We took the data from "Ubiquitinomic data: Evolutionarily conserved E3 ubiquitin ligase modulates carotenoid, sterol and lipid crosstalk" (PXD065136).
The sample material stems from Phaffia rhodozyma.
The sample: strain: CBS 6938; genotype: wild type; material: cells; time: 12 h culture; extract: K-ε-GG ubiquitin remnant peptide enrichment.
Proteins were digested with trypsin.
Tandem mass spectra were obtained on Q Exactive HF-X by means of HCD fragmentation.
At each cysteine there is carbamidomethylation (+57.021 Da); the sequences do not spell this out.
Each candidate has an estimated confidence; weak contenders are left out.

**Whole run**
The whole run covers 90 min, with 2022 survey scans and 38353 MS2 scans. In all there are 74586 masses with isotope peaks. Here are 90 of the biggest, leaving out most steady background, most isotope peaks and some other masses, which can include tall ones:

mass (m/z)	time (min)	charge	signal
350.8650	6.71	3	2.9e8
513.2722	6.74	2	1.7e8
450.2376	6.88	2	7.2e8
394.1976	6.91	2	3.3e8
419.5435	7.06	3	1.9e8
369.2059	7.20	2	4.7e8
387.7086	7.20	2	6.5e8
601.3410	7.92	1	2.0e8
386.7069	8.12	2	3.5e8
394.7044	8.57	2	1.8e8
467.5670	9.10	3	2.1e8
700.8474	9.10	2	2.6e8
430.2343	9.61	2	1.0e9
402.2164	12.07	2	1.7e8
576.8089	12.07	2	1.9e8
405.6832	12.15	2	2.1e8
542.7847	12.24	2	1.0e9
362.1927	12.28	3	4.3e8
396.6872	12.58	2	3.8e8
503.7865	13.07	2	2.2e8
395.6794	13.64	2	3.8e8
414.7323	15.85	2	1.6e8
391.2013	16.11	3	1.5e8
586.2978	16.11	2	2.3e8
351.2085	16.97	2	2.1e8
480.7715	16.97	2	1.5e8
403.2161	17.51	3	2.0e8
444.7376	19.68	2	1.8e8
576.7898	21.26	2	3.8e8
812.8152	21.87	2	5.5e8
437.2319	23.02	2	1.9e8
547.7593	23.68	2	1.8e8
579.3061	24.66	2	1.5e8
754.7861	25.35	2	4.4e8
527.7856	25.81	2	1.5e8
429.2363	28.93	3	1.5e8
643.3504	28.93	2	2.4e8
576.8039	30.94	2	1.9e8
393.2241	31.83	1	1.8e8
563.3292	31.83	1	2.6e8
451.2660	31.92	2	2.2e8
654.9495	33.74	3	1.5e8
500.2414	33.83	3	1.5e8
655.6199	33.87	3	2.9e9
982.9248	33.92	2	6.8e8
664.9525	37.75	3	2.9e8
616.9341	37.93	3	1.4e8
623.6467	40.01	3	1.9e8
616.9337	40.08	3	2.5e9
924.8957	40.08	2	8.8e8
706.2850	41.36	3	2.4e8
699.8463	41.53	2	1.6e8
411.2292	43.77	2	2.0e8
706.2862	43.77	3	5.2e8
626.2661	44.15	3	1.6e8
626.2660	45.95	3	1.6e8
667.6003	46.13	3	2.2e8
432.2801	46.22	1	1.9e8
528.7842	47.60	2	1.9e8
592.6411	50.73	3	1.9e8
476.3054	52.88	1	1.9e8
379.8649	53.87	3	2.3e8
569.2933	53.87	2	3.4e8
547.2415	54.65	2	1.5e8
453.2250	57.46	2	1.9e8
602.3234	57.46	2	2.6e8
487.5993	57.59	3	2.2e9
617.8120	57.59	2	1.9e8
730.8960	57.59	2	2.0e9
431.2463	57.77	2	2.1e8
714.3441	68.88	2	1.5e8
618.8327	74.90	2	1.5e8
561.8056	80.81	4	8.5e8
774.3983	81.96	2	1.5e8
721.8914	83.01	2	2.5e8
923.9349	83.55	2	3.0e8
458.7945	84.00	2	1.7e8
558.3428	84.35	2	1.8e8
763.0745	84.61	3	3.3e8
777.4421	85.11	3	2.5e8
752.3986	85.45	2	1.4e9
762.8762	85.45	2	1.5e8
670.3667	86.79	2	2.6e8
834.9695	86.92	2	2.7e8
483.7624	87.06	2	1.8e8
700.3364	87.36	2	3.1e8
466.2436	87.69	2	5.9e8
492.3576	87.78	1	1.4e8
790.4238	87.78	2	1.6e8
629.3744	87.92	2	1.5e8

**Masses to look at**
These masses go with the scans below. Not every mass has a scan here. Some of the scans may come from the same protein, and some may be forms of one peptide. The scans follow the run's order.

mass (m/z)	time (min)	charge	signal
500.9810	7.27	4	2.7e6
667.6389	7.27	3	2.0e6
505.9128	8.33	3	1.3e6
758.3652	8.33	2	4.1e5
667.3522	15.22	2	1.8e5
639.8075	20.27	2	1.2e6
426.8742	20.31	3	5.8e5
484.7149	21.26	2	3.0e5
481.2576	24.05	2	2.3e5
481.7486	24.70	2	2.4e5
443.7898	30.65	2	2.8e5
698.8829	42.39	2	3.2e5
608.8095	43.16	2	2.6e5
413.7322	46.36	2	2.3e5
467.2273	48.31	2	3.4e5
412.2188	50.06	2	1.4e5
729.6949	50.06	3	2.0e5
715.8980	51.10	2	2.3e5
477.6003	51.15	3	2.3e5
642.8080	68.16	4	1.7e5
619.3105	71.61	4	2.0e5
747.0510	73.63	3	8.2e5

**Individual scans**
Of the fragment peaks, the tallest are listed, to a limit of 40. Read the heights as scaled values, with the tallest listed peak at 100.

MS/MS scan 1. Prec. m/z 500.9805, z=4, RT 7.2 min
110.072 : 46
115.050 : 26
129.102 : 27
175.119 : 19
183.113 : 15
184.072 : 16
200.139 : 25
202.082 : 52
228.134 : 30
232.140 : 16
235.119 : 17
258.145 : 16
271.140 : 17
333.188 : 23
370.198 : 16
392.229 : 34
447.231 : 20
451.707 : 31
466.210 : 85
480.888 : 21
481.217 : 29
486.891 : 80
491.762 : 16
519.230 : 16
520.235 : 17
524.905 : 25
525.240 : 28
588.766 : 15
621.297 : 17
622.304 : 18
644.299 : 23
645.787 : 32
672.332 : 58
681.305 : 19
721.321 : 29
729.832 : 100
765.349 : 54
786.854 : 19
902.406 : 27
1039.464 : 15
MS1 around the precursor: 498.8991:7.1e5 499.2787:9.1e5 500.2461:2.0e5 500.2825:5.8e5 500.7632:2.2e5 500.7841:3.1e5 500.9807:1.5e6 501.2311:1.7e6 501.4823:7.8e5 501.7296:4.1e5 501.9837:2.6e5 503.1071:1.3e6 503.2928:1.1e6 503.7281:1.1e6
Likeliest peptide: GGSNLNPANHHHGSSSNTGR (secure)
Peak identities: 175.119 [y1], 232.140 [y2], 333.188 [y3], 447.231 [y4], 621.297 [y6], 765.349 [y8], 902.406 [y9], 451.707 [y9^2], 1039.464 [y10], 520.235 [y10^2], 588.766 [y11^2], 645.787 [y12^2], 681.305 [y13^2], 729.832 [y14^2], 486.891 [y14^3], 786.854 [y15^2], 524.905 [y15^3], 115.050 [b2], 202.082 [b3], 721.321 [y14-NH3^2], 184.072 [b3-H2O], 525.240 [b6-H2O], 200.139 [int NL-CO], 228.134 [int NL], 110.072 [imm H]

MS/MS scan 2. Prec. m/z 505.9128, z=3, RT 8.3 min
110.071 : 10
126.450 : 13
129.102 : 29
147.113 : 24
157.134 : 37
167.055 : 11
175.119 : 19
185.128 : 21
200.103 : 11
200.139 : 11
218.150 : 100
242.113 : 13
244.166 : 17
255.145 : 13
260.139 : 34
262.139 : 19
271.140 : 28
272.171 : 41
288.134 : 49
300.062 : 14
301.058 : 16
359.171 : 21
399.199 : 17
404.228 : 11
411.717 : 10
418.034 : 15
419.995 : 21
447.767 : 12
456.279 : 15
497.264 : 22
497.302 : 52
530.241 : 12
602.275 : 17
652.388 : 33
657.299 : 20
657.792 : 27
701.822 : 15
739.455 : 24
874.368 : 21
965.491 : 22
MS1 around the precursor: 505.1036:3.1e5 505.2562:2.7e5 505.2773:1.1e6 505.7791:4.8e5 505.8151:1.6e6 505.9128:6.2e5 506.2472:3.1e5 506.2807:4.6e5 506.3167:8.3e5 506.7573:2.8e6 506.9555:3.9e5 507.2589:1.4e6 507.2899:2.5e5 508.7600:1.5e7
Likeliest peptide: LAQSK[+114.0429]SQEMHDK (secure)
Peak identities: 147.113 [y1], 262.139 [y2], 399.199 [y3], 200.103 [y3^2], 530.241 [y4], 874.368 [y7], 602.275 [y9^2], 701.822 [y11^2], 185.128 [b2], 129.102 [y1-H2O], 657.299 [y10-H2O^2], 657.792 [y10-NH3^2], 157.134 [a2], 110.071 [imm H]

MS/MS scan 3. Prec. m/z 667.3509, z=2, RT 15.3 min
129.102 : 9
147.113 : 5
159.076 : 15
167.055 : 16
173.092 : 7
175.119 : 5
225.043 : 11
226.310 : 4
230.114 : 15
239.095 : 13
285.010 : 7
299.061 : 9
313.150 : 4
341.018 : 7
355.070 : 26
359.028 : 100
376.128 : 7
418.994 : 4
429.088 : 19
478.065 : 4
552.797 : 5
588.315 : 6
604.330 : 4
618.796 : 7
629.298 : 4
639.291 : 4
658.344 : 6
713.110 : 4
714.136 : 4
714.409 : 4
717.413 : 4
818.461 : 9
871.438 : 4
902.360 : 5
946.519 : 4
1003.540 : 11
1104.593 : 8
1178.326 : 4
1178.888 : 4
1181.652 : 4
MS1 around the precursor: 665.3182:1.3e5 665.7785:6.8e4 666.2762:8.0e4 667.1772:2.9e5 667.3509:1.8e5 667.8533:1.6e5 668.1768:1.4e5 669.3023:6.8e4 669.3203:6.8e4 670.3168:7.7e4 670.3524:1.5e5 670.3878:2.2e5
Likeliest peptide: TGATGQTLEEAKK (secure)
Peak identities: 147.113 [y1], 604.330 [y5], 717.413 [y6], 818.461 [y7], 946.519 [y8], 1003.540 [y9], 1104.593 [y10], 552.797 [y10^2], 588.315 [y11^2], 159.076 [b2], 230.114 [b3], 129.102 [y1-H2O], 313.150 [b4-H2O], 658.344 [p-H2O^2]

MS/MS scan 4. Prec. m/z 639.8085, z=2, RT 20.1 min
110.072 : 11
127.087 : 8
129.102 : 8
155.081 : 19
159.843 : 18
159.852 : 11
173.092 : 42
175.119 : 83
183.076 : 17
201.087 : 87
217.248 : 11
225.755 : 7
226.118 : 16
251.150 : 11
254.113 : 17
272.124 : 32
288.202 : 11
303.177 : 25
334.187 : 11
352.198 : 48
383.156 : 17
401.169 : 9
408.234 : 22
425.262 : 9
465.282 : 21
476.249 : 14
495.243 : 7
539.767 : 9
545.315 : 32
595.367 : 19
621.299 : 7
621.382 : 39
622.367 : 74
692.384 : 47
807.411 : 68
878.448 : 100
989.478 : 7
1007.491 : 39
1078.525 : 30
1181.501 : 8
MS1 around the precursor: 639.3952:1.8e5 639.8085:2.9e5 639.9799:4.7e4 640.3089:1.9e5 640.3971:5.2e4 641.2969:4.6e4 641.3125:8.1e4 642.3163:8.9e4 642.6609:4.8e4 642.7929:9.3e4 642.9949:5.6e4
Likeliest peptide: EAAEADFK[+114.0429]QR (secure)
Peak identities: 175.119 [y1], 303.177 [y2], 545.315 [y3], 692.384 [y4], 807.411 [y5], 878.448 [y6], 1007.491 [y7], 1078.525 [y8], 539.767 [y8^2], 201.087 [b2], 272.124 [b3], 401.169 [b4], 989.478 [y7-H2O], 495.243 [y7-H2O^2], 183.076 [b2-H2O], 254.113 [b3-H2O], 383.156 [b4-H2O], 173.092 [a2]

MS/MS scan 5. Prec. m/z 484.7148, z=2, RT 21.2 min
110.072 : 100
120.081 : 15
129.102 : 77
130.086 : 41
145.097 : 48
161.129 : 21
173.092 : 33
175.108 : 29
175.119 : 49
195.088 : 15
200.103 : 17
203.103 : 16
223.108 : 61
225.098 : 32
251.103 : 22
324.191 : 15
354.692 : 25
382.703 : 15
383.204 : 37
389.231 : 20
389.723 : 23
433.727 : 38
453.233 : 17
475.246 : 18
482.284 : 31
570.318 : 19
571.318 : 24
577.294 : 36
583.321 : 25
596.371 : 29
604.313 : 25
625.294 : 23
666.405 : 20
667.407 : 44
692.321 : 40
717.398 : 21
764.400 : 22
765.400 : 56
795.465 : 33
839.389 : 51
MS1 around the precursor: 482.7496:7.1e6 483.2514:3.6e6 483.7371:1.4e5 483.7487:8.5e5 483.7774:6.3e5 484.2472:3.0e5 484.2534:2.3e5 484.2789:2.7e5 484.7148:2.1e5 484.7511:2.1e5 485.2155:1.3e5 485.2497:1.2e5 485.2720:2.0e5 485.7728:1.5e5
Likeliest peptide: unassigned

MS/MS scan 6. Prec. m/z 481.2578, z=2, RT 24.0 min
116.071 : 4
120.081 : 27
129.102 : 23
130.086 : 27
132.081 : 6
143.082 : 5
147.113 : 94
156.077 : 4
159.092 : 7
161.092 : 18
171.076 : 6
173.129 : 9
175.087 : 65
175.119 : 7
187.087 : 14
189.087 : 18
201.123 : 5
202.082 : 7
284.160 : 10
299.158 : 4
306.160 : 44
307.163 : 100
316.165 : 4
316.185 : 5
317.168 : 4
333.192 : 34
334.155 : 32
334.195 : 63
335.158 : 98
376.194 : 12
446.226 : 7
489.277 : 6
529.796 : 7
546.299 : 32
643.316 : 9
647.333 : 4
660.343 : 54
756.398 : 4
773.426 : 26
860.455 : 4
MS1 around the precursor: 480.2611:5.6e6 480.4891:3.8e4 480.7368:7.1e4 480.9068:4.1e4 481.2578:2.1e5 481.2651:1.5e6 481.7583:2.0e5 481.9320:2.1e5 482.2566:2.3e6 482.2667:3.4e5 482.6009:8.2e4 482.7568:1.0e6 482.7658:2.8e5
Likeliest peptide: TSLNGINSR (secure)
Peak identities: 175.119 [y1], 376.194 [y3], 489.277 [y4], 546.299 [y5], 660.343 [y6], 773.426 [y7], 860.455 [y8], 189.087 [b2], 643.316 [y6-NH3], 756.398 [y7-NH3], 171.076 [b2-H2O], 284.160 [b3-H2O], 161.092 [a2]

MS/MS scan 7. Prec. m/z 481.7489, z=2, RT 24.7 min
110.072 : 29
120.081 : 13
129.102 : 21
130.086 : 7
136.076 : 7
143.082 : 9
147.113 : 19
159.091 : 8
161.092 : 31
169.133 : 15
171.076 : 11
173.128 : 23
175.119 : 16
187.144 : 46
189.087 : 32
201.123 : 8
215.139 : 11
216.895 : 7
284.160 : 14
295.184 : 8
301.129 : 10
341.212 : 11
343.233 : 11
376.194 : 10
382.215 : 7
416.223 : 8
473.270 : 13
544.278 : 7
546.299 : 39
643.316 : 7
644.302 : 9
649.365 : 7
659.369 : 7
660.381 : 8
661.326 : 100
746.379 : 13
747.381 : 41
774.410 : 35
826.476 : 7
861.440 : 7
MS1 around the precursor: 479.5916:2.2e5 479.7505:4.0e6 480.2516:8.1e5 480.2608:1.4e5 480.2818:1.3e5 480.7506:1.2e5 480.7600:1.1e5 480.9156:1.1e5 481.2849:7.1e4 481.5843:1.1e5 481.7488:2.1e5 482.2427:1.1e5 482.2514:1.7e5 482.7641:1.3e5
Compared with scan 6, this peptide measures about 0.98 Da heavier. Recurring here: scan 6's b2, y1, y3 and y5. Shifted by that mass: scan 6's y6 to 661.326, y7 to 774.410, y8 to 861.440.
Likeliest peptide: TSLN[+0.9840]GINSR (secure)
Peak identities: 175.119 [y1], 376.194 [y3], 546.299 [y5], 661.326 [y6], 774.410 [y7], 861.440 [y8], 189.087 [b2], 643.316 [y6-H2O], 644.302 [y6-NH3], 171.076 [b2-H2O], 284.160 [b3-H2O], 161.092 [a2], 173.128 [int SL-CO], 201.123 [int SL]

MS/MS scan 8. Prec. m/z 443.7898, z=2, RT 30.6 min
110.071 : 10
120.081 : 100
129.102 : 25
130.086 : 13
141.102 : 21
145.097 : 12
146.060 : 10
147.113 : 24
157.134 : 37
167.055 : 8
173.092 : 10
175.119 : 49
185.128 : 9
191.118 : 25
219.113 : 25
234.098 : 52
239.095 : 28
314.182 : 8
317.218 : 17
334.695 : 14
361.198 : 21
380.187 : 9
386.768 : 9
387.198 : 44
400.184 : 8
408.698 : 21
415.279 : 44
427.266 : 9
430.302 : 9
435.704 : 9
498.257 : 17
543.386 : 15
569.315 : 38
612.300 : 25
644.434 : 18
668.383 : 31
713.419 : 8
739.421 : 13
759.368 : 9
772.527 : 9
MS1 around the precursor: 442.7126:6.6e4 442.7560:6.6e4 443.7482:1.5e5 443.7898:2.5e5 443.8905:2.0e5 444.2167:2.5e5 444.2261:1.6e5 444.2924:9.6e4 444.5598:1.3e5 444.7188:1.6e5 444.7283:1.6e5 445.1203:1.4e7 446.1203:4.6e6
Likeliest peptide: K[+114.0429]TLIGIK (probable)
Peak identities: 147.113 [y1], 317.218 [y3], 430.302 [y4], 543.386 [y5], 644.434 [y6], 129.102 [y1-H2O], 130.086 [y1-NH3]

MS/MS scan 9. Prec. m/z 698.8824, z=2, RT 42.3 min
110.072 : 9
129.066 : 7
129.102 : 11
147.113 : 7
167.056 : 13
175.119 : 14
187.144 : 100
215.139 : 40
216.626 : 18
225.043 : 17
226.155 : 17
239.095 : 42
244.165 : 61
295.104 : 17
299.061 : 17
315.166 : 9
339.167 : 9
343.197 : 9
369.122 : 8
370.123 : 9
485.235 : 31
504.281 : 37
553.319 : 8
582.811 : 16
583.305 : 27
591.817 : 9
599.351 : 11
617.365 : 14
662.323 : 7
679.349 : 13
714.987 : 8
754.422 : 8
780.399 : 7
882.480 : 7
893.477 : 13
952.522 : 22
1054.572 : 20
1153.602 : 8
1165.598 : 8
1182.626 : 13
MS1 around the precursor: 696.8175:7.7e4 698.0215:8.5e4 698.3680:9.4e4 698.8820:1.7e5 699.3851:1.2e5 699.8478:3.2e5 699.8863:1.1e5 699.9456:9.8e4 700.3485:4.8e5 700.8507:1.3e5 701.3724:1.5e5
Likeliest peptide: TIQTAQHLPYPK (secure)
Peak identities: 147.113 [y1], 244.165 [y2], 504.281 [y4], 617.365 [y5], 754.422 [y6], 882.480 [y7], 1054.572 [y9], 1182.626 [y10], 591.817 [y10^2], 215.139 [b2], 343.197 [b3], 780.399 [b7], 893.477 [b8], 1153.602 [b10], 129.102 [y1-H2O], 226.155 [y2-H2O], 1165.598 [y10-NH3], 582.811 [y10-H2O^2], 583.305 [y10-NH3^2], 187.144 [a2], 110.072 [imm H]

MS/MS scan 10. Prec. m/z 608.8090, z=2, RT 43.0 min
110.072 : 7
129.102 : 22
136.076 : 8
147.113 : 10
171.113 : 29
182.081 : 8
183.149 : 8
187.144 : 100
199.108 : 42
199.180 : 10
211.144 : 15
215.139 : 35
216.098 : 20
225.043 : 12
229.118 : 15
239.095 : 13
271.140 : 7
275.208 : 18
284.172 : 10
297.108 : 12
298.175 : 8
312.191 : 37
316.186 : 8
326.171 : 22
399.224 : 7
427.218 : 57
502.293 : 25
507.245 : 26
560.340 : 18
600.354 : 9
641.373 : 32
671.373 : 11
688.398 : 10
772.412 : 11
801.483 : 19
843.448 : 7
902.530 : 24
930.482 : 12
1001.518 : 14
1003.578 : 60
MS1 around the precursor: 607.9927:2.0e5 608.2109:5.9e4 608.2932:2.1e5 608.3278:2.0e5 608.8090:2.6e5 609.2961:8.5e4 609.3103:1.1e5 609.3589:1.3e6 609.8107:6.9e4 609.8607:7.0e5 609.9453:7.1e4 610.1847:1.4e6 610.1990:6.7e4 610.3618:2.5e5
Likeliest peptide: SQASAMPALAGGR (probable)
Peak identities: 641.373 [y7], 772.412 [y8], 843.448 [y9], 930.482 [y10], 1001.518 [y11], 216.098 [b2]
Probably mixed in: TLTTLQGLDKK [z=2] - 147.113 [y1], 215.139 [b2], 275.208 [y2], 316.186 [b3], 560.340 [y5], 688.398 [y6], 801.483 [y7], 902.530 [y8], 1003.578 [y9]

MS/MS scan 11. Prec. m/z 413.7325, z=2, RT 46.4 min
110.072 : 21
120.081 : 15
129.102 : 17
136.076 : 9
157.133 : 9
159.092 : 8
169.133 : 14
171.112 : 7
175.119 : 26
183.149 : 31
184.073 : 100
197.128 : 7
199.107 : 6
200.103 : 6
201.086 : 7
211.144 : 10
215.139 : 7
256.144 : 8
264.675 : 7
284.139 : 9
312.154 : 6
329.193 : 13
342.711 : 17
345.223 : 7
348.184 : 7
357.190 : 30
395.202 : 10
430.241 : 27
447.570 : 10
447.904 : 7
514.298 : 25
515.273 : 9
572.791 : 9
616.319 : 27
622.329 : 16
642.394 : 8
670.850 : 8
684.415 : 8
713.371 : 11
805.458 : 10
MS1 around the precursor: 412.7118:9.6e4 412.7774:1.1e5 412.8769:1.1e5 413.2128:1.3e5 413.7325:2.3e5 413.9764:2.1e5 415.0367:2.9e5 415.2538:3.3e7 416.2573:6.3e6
Likeliest peptide: IPWTPGR (probable)
Peak identities: 175.119 [y1], 329.193 [y3], 430.241 [y4], 616.319 [y5], 713.371 [y6], 357.190 [y6^2], 211.144 [b2], 348.184 [y6-H2O^2], 183.149 [a2], 159.092 [imm W]

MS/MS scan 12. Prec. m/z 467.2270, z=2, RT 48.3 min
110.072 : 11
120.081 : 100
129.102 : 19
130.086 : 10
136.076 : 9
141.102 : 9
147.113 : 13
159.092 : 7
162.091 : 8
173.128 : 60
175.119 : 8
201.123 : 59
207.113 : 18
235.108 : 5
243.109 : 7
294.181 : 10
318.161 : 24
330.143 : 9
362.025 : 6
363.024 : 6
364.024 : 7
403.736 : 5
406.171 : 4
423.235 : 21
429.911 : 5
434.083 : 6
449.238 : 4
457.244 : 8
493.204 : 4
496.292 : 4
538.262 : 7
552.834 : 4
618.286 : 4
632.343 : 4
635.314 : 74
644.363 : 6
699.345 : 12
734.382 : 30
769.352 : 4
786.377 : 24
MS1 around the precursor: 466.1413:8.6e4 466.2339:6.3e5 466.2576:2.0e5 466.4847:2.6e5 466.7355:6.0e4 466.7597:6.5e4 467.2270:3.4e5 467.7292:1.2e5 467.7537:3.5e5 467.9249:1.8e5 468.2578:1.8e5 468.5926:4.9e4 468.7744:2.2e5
Likeliest peptide: FSNQYFK (secure)
Peak identities: 147.113 [y1], 294.181 [y2], 457.244 [y3], 699.345 [y5], 786.377 [y6], 235.108 [b2], 129.102 [y1-H2O], 130.086 [y1-NH3], 769.352 [y6-NH3], 207.113 [a2], 330.143 [int SNQ], 406.171 [int NQY], 493.204 [int SNQY], 120.081 [imm F], 136.076 [imm Y]

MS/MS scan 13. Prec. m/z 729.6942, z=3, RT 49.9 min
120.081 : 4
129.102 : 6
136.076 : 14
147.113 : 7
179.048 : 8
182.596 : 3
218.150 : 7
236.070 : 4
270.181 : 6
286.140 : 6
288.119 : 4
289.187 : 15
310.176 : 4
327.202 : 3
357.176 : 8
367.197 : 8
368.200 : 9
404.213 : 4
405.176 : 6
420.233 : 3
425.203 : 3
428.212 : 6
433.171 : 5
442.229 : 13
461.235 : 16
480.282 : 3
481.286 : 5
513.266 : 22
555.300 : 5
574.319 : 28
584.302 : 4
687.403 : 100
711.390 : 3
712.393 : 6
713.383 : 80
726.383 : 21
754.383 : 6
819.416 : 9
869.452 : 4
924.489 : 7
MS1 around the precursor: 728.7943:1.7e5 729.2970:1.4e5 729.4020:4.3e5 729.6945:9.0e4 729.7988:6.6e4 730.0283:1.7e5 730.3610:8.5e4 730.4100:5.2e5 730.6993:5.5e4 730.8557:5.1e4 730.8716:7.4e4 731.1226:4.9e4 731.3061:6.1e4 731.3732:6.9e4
Likeliest peptide: EGTYVGEPSTK[+114.0429]GLGGLGGHEK (probable)
Peak identities: 147.113 [y1], 754.383 [y8], 924.489 [y10], 726.383 [y14^2], 819.416 [y16^2], 288.119 [b3], 129.102 [y1-H2O], 433.171 [b4-H2O], 136.076 [imm Y]

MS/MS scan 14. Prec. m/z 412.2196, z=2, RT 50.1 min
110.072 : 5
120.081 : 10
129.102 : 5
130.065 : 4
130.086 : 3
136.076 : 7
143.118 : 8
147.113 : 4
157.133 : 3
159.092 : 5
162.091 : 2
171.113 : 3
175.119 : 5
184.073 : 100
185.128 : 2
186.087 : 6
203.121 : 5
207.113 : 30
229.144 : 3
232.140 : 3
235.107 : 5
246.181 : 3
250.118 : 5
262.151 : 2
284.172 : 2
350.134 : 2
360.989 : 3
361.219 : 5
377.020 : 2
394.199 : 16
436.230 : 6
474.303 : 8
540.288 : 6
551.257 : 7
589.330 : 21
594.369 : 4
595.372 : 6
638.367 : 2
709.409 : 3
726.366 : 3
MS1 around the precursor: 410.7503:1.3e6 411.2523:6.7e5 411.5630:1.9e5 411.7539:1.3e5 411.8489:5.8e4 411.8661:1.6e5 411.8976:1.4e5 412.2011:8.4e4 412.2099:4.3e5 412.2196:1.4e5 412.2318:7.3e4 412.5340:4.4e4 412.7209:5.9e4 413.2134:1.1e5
Likeliest peptide: SFDLVSR (probable)
Peak identities: 175.119 [y1], 262.151 [y2], 361.219 [y3], 474.303 [y4], 589.330 [y5], 235.107 [b2], 350.134 [b3], 229.144 [y4-NH3^2], 207.113 [a2], 120.081 [imm F]

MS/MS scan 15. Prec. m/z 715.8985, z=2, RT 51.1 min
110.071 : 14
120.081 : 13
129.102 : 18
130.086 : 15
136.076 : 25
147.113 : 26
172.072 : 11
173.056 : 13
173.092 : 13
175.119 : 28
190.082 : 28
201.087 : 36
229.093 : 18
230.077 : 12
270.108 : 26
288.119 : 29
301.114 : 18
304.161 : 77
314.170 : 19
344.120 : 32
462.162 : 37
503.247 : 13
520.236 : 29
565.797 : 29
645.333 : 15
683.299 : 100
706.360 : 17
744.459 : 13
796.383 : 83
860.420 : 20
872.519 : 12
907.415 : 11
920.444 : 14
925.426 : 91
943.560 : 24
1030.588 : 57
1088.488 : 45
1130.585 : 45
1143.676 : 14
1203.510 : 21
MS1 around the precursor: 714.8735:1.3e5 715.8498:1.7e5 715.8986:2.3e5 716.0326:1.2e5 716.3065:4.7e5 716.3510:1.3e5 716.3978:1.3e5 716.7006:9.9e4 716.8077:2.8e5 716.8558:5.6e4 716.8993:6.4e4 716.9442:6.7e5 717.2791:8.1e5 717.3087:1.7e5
Likeliest peptide: ESALSAQEK[+114.0429]LLK (secure)
Peak identities: 147.113 [y1], 744.459 [y5], 872.519 [y6], 943.560 [y7], 1030.588 [y8], 1143.676 [y9], 288.119 [b3], 129.102 [y1-H2O], 130.086 [y1-NH3], 270.108 [b3-H2O]
Probably mixed in: GGNDYEIYTDER [z=2] - 175.119 [y1], 229.093 [b3], 304.161 [y2], 344.120 [b4], 520.236 [y4], 683.299 [y5], 796.383 [y6], 925.426 [y7], 1088.488 [y8], 1203.510 [y9]

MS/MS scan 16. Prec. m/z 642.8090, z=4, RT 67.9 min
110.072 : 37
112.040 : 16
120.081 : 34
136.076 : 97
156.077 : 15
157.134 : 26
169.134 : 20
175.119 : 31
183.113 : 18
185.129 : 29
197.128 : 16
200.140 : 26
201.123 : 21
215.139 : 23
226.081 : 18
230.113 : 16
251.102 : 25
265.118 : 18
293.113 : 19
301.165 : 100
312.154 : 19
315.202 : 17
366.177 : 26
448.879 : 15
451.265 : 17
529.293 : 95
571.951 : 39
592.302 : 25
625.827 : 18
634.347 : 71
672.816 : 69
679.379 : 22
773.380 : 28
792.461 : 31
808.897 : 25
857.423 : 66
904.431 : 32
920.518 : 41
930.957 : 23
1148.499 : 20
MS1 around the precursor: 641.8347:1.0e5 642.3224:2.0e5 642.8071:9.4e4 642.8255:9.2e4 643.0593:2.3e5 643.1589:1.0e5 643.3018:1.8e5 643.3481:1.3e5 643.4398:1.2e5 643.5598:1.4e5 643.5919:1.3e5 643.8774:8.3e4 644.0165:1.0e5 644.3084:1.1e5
Likeliest peptide: IANYEK[+114.0429]VYEPVDEPHLSYCK (uncertain)
Peak identities: 904.431 [y7], 1148.499 [y9], 672.816 [y11^2], 448.879 [y11^3], 185.129 [b2], 157.134 [a2], 312.154 [int PVD], 110.072 [imm H], 136.076 [imm Y]

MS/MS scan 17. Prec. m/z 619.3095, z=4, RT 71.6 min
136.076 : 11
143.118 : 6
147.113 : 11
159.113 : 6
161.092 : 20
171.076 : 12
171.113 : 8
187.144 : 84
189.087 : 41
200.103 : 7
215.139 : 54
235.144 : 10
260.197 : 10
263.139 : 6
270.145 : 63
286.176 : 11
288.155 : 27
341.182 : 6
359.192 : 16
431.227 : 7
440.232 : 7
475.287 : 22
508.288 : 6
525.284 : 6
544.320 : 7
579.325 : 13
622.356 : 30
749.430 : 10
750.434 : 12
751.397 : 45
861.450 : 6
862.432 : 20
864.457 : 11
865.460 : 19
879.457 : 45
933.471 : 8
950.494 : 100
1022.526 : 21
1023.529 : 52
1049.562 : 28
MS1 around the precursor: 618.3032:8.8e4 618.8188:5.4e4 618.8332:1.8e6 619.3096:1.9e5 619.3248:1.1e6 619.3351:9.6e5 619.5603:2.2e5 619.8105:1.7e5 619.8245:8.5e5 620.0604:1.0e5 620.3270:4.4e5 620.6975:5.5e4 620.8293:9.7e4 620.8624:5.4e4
Likeliest peptide: VYEPVDEPHLSYCK[+114.0429]VVNVGR (uncertain)
Peak identities: 544.320 [y5], 263.139 [b2], 235.144 [a2], 136.076 [imm Y]
Probably mixed in: TSVAQEFSQLK [z=2] - 147.113 [y1], 189.087 [b2], 260.197 [y2], 288.155 [b3], 359.192 [b4], 475.287 [y4], 622.356 [y5], 751.397 [y6], 879.457 [y7], 950.494 [y8], 1049.562 [y9]

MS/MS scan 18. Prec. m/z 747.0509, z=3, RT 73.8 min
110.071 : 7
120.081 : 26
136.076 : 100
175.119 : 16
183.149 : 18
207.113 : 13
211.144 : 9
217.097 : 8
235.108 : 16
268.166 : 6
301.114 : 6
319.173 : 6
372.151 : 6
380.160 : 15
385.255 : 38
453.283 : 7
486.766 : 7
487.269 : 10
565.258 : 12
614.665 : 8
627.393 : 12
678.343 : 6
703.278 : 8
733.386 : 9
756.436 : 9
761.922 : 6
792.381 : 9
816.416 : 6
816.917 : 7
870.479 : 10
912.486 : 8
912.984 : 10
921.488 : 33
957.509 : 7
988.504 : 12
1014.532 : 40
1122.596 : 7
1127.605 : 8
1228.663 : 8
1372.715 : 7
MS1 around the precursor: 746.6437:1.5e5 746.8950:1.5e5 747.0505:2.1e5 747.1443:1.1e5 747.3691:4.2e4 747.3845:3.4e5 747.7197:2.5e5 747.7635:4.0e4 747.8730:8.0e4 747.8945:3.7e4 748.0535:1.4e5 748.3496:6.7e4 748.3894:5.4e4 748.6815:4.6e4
Likeliest peptide: FSYPLGTTGSTLGSNEK[+114.0429]PLR (secure)
Peak identities: 175.119 [y1], 385.255 [y3], 627.393 [y4], 756.436 [y5], 870.479 [y6], 957.509 [y7], 1014.532 [y8], 1127.605 [y9], 1228.663 [y10], 1372.715 [y12], 816.416 [y15^2], 921.488 [y17^2], 614.665 [y17^3], 235.108 [b2], 678.343 [y12-NH3^2], 912.486 [y17-H2O^2], 912.984 [y17-NH3^2], 217.097 [b2-H2O], 380.160 [b3-H2O], 207.113 [a2], 183.149 [int PL-CO], 211.144 [int PL], 268.166 [int PLG], 453.283 [int K[+114.0429]PL], 120.081 [imm F], 136.076 [imm Y], 816.917 [y15^2 M+1]

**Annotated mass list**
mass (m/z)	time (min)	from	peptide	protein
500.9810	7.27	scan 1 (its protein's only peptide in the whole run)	GGSNLNPANHHHGSSSNTGR	Uncharacterized conserved protein (A0A0F7SNI3) (rests on one peptide)
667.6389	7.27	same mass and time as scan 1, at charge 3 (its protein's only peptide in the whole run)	GGSNLNPANHHHGSSSNTGR	Uncharacterized conserved protein (A0A0F7SNI3) (rests on one peptide)
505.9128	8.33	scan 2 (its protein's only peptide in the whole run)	LAQSK[+114.0429]SQEMHDK	Uncharacterized conserved protein (A0A0F7SK27) (rests on one peptide)
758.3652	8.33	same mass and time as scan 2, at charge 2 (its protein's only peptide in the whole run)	LAQSK[+114.0429]SQEMHDK	Uncharacterized conserved protein (A0A0F7SK27) (rests on one peptide)
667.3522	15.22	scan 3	TGATGQTLEEAKK	Kinesin-like protein (A0A0F7SVB4)
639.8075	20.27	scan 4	EAAEADFK[+114.0429]QR	fructose-2,6-bisphosphate 2-phosphatase (A0A0F7SV45)
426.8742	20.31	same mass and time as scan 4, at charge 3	EAAEADFK[+114.0429]QR	fructose-2,6-bisphosphate 2-phosphatase (A0A0F7SV45)
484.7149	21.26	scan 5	no label	-
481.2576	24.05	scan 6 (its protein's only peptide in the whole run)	TSLNGINSR	Golgi SNAP receptor complex member 1 (A0A0F7SNR6) (rests on one peptide)
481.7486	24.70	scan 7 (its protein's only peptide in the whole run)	TSLN[+0.9840]GINSR	Golgi SNAP receptor complex member 1 (A0A0F7SNR6) (rests on one peptide)
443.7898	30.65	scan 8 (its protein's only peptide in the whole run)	K[+114.0429]TLIGIK	Dna repair protein rad51 (A0A0F7SGB1) (rests on one peptide)
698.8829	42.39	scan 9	TIQTAQHLPYPK	fructose-2,6-bisphosphate 2-phosphatase (A0A0F7SV45)
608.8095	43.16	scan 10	SQASAMPALAGGR	Kinesin-like protein (A0A0F7SVB4)
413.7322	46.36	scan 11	IPWTPGR	Peroxidase (A0A0F7SY75)
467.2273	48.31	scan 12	FSNQYFK	Peroxidase (A0A0F7SY75)
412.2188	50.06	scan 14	SFDLVSR	Kinesin-like protein (A0A0F7SVB4)
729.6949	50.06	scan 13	EGTYVGEPSTK[+114.0429]GLGGLGGHEK	Lipid phosphate phosphatase and related enzymes of the PAP2 family (A0A0F7SKI7)
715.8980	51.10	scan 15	ESALSAQEK[+114.0429]LLK	Kinesin-like protein (A0A0F7SVB4)
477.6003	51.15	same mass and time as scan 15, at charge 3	ESALSAQEK[+114.0429]LLK	Kinesin-like protein (A0A0F7SVB4)
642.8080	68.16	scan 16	IANYEK[+114.0429]VYEPVDEPHLSYCK (uncertain)	fructose-2,6-bisphosphate 2-phosphatase (A0A0F7SV45), if the peptide is right
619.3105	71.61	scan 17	VYEPVDEPHLSYCK[+114.0429]VVNVGR (uncertain)	fructose-2,6-bisphosphate 2-phosphatase (A0A0F7SV45), if the peptide is right
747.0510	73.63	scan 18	FSYPLGTTGSTLGSNEK[+114.0429]PLR	Lipid phosphate phosphatase and related enzymes of the PAP2 family (A0A0F7SKI7)

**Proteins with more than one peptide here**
- Scans 3, 10, 14 and 15: 4 peptides of Kinesin-like protein (A0A0F7SVB4, Phaffia rhodozyma). These scans cover residues 59-65, 250-262, 465-476 and 901-913 of its 982 residues.
- Scans 4 and 9: 2 peptides of fructose-2,6-bisphosphate 2-phosphatase (A0A0F7SV45, Phaffia rhodozyma). These scans cover residues 295-304 and 415-426 of its 682 residues. Scans 16 and 17 may belong here too.
- Scans 11 and 12: 2 peptides of Peroxidase (A0A0F7SY75, Phaffia rhodozyma). These scans cover residues 110-116 and 190-196 of its 319 residues.
- Scans 13 and 18: 2 peptides of Lipid phosphate phosphatase and related enzymes of the PAP2 family (A0A0F7SKI7, Phaffia rhodozyma). These scans cover residues 51-71 and 352-371 of its 405 residues.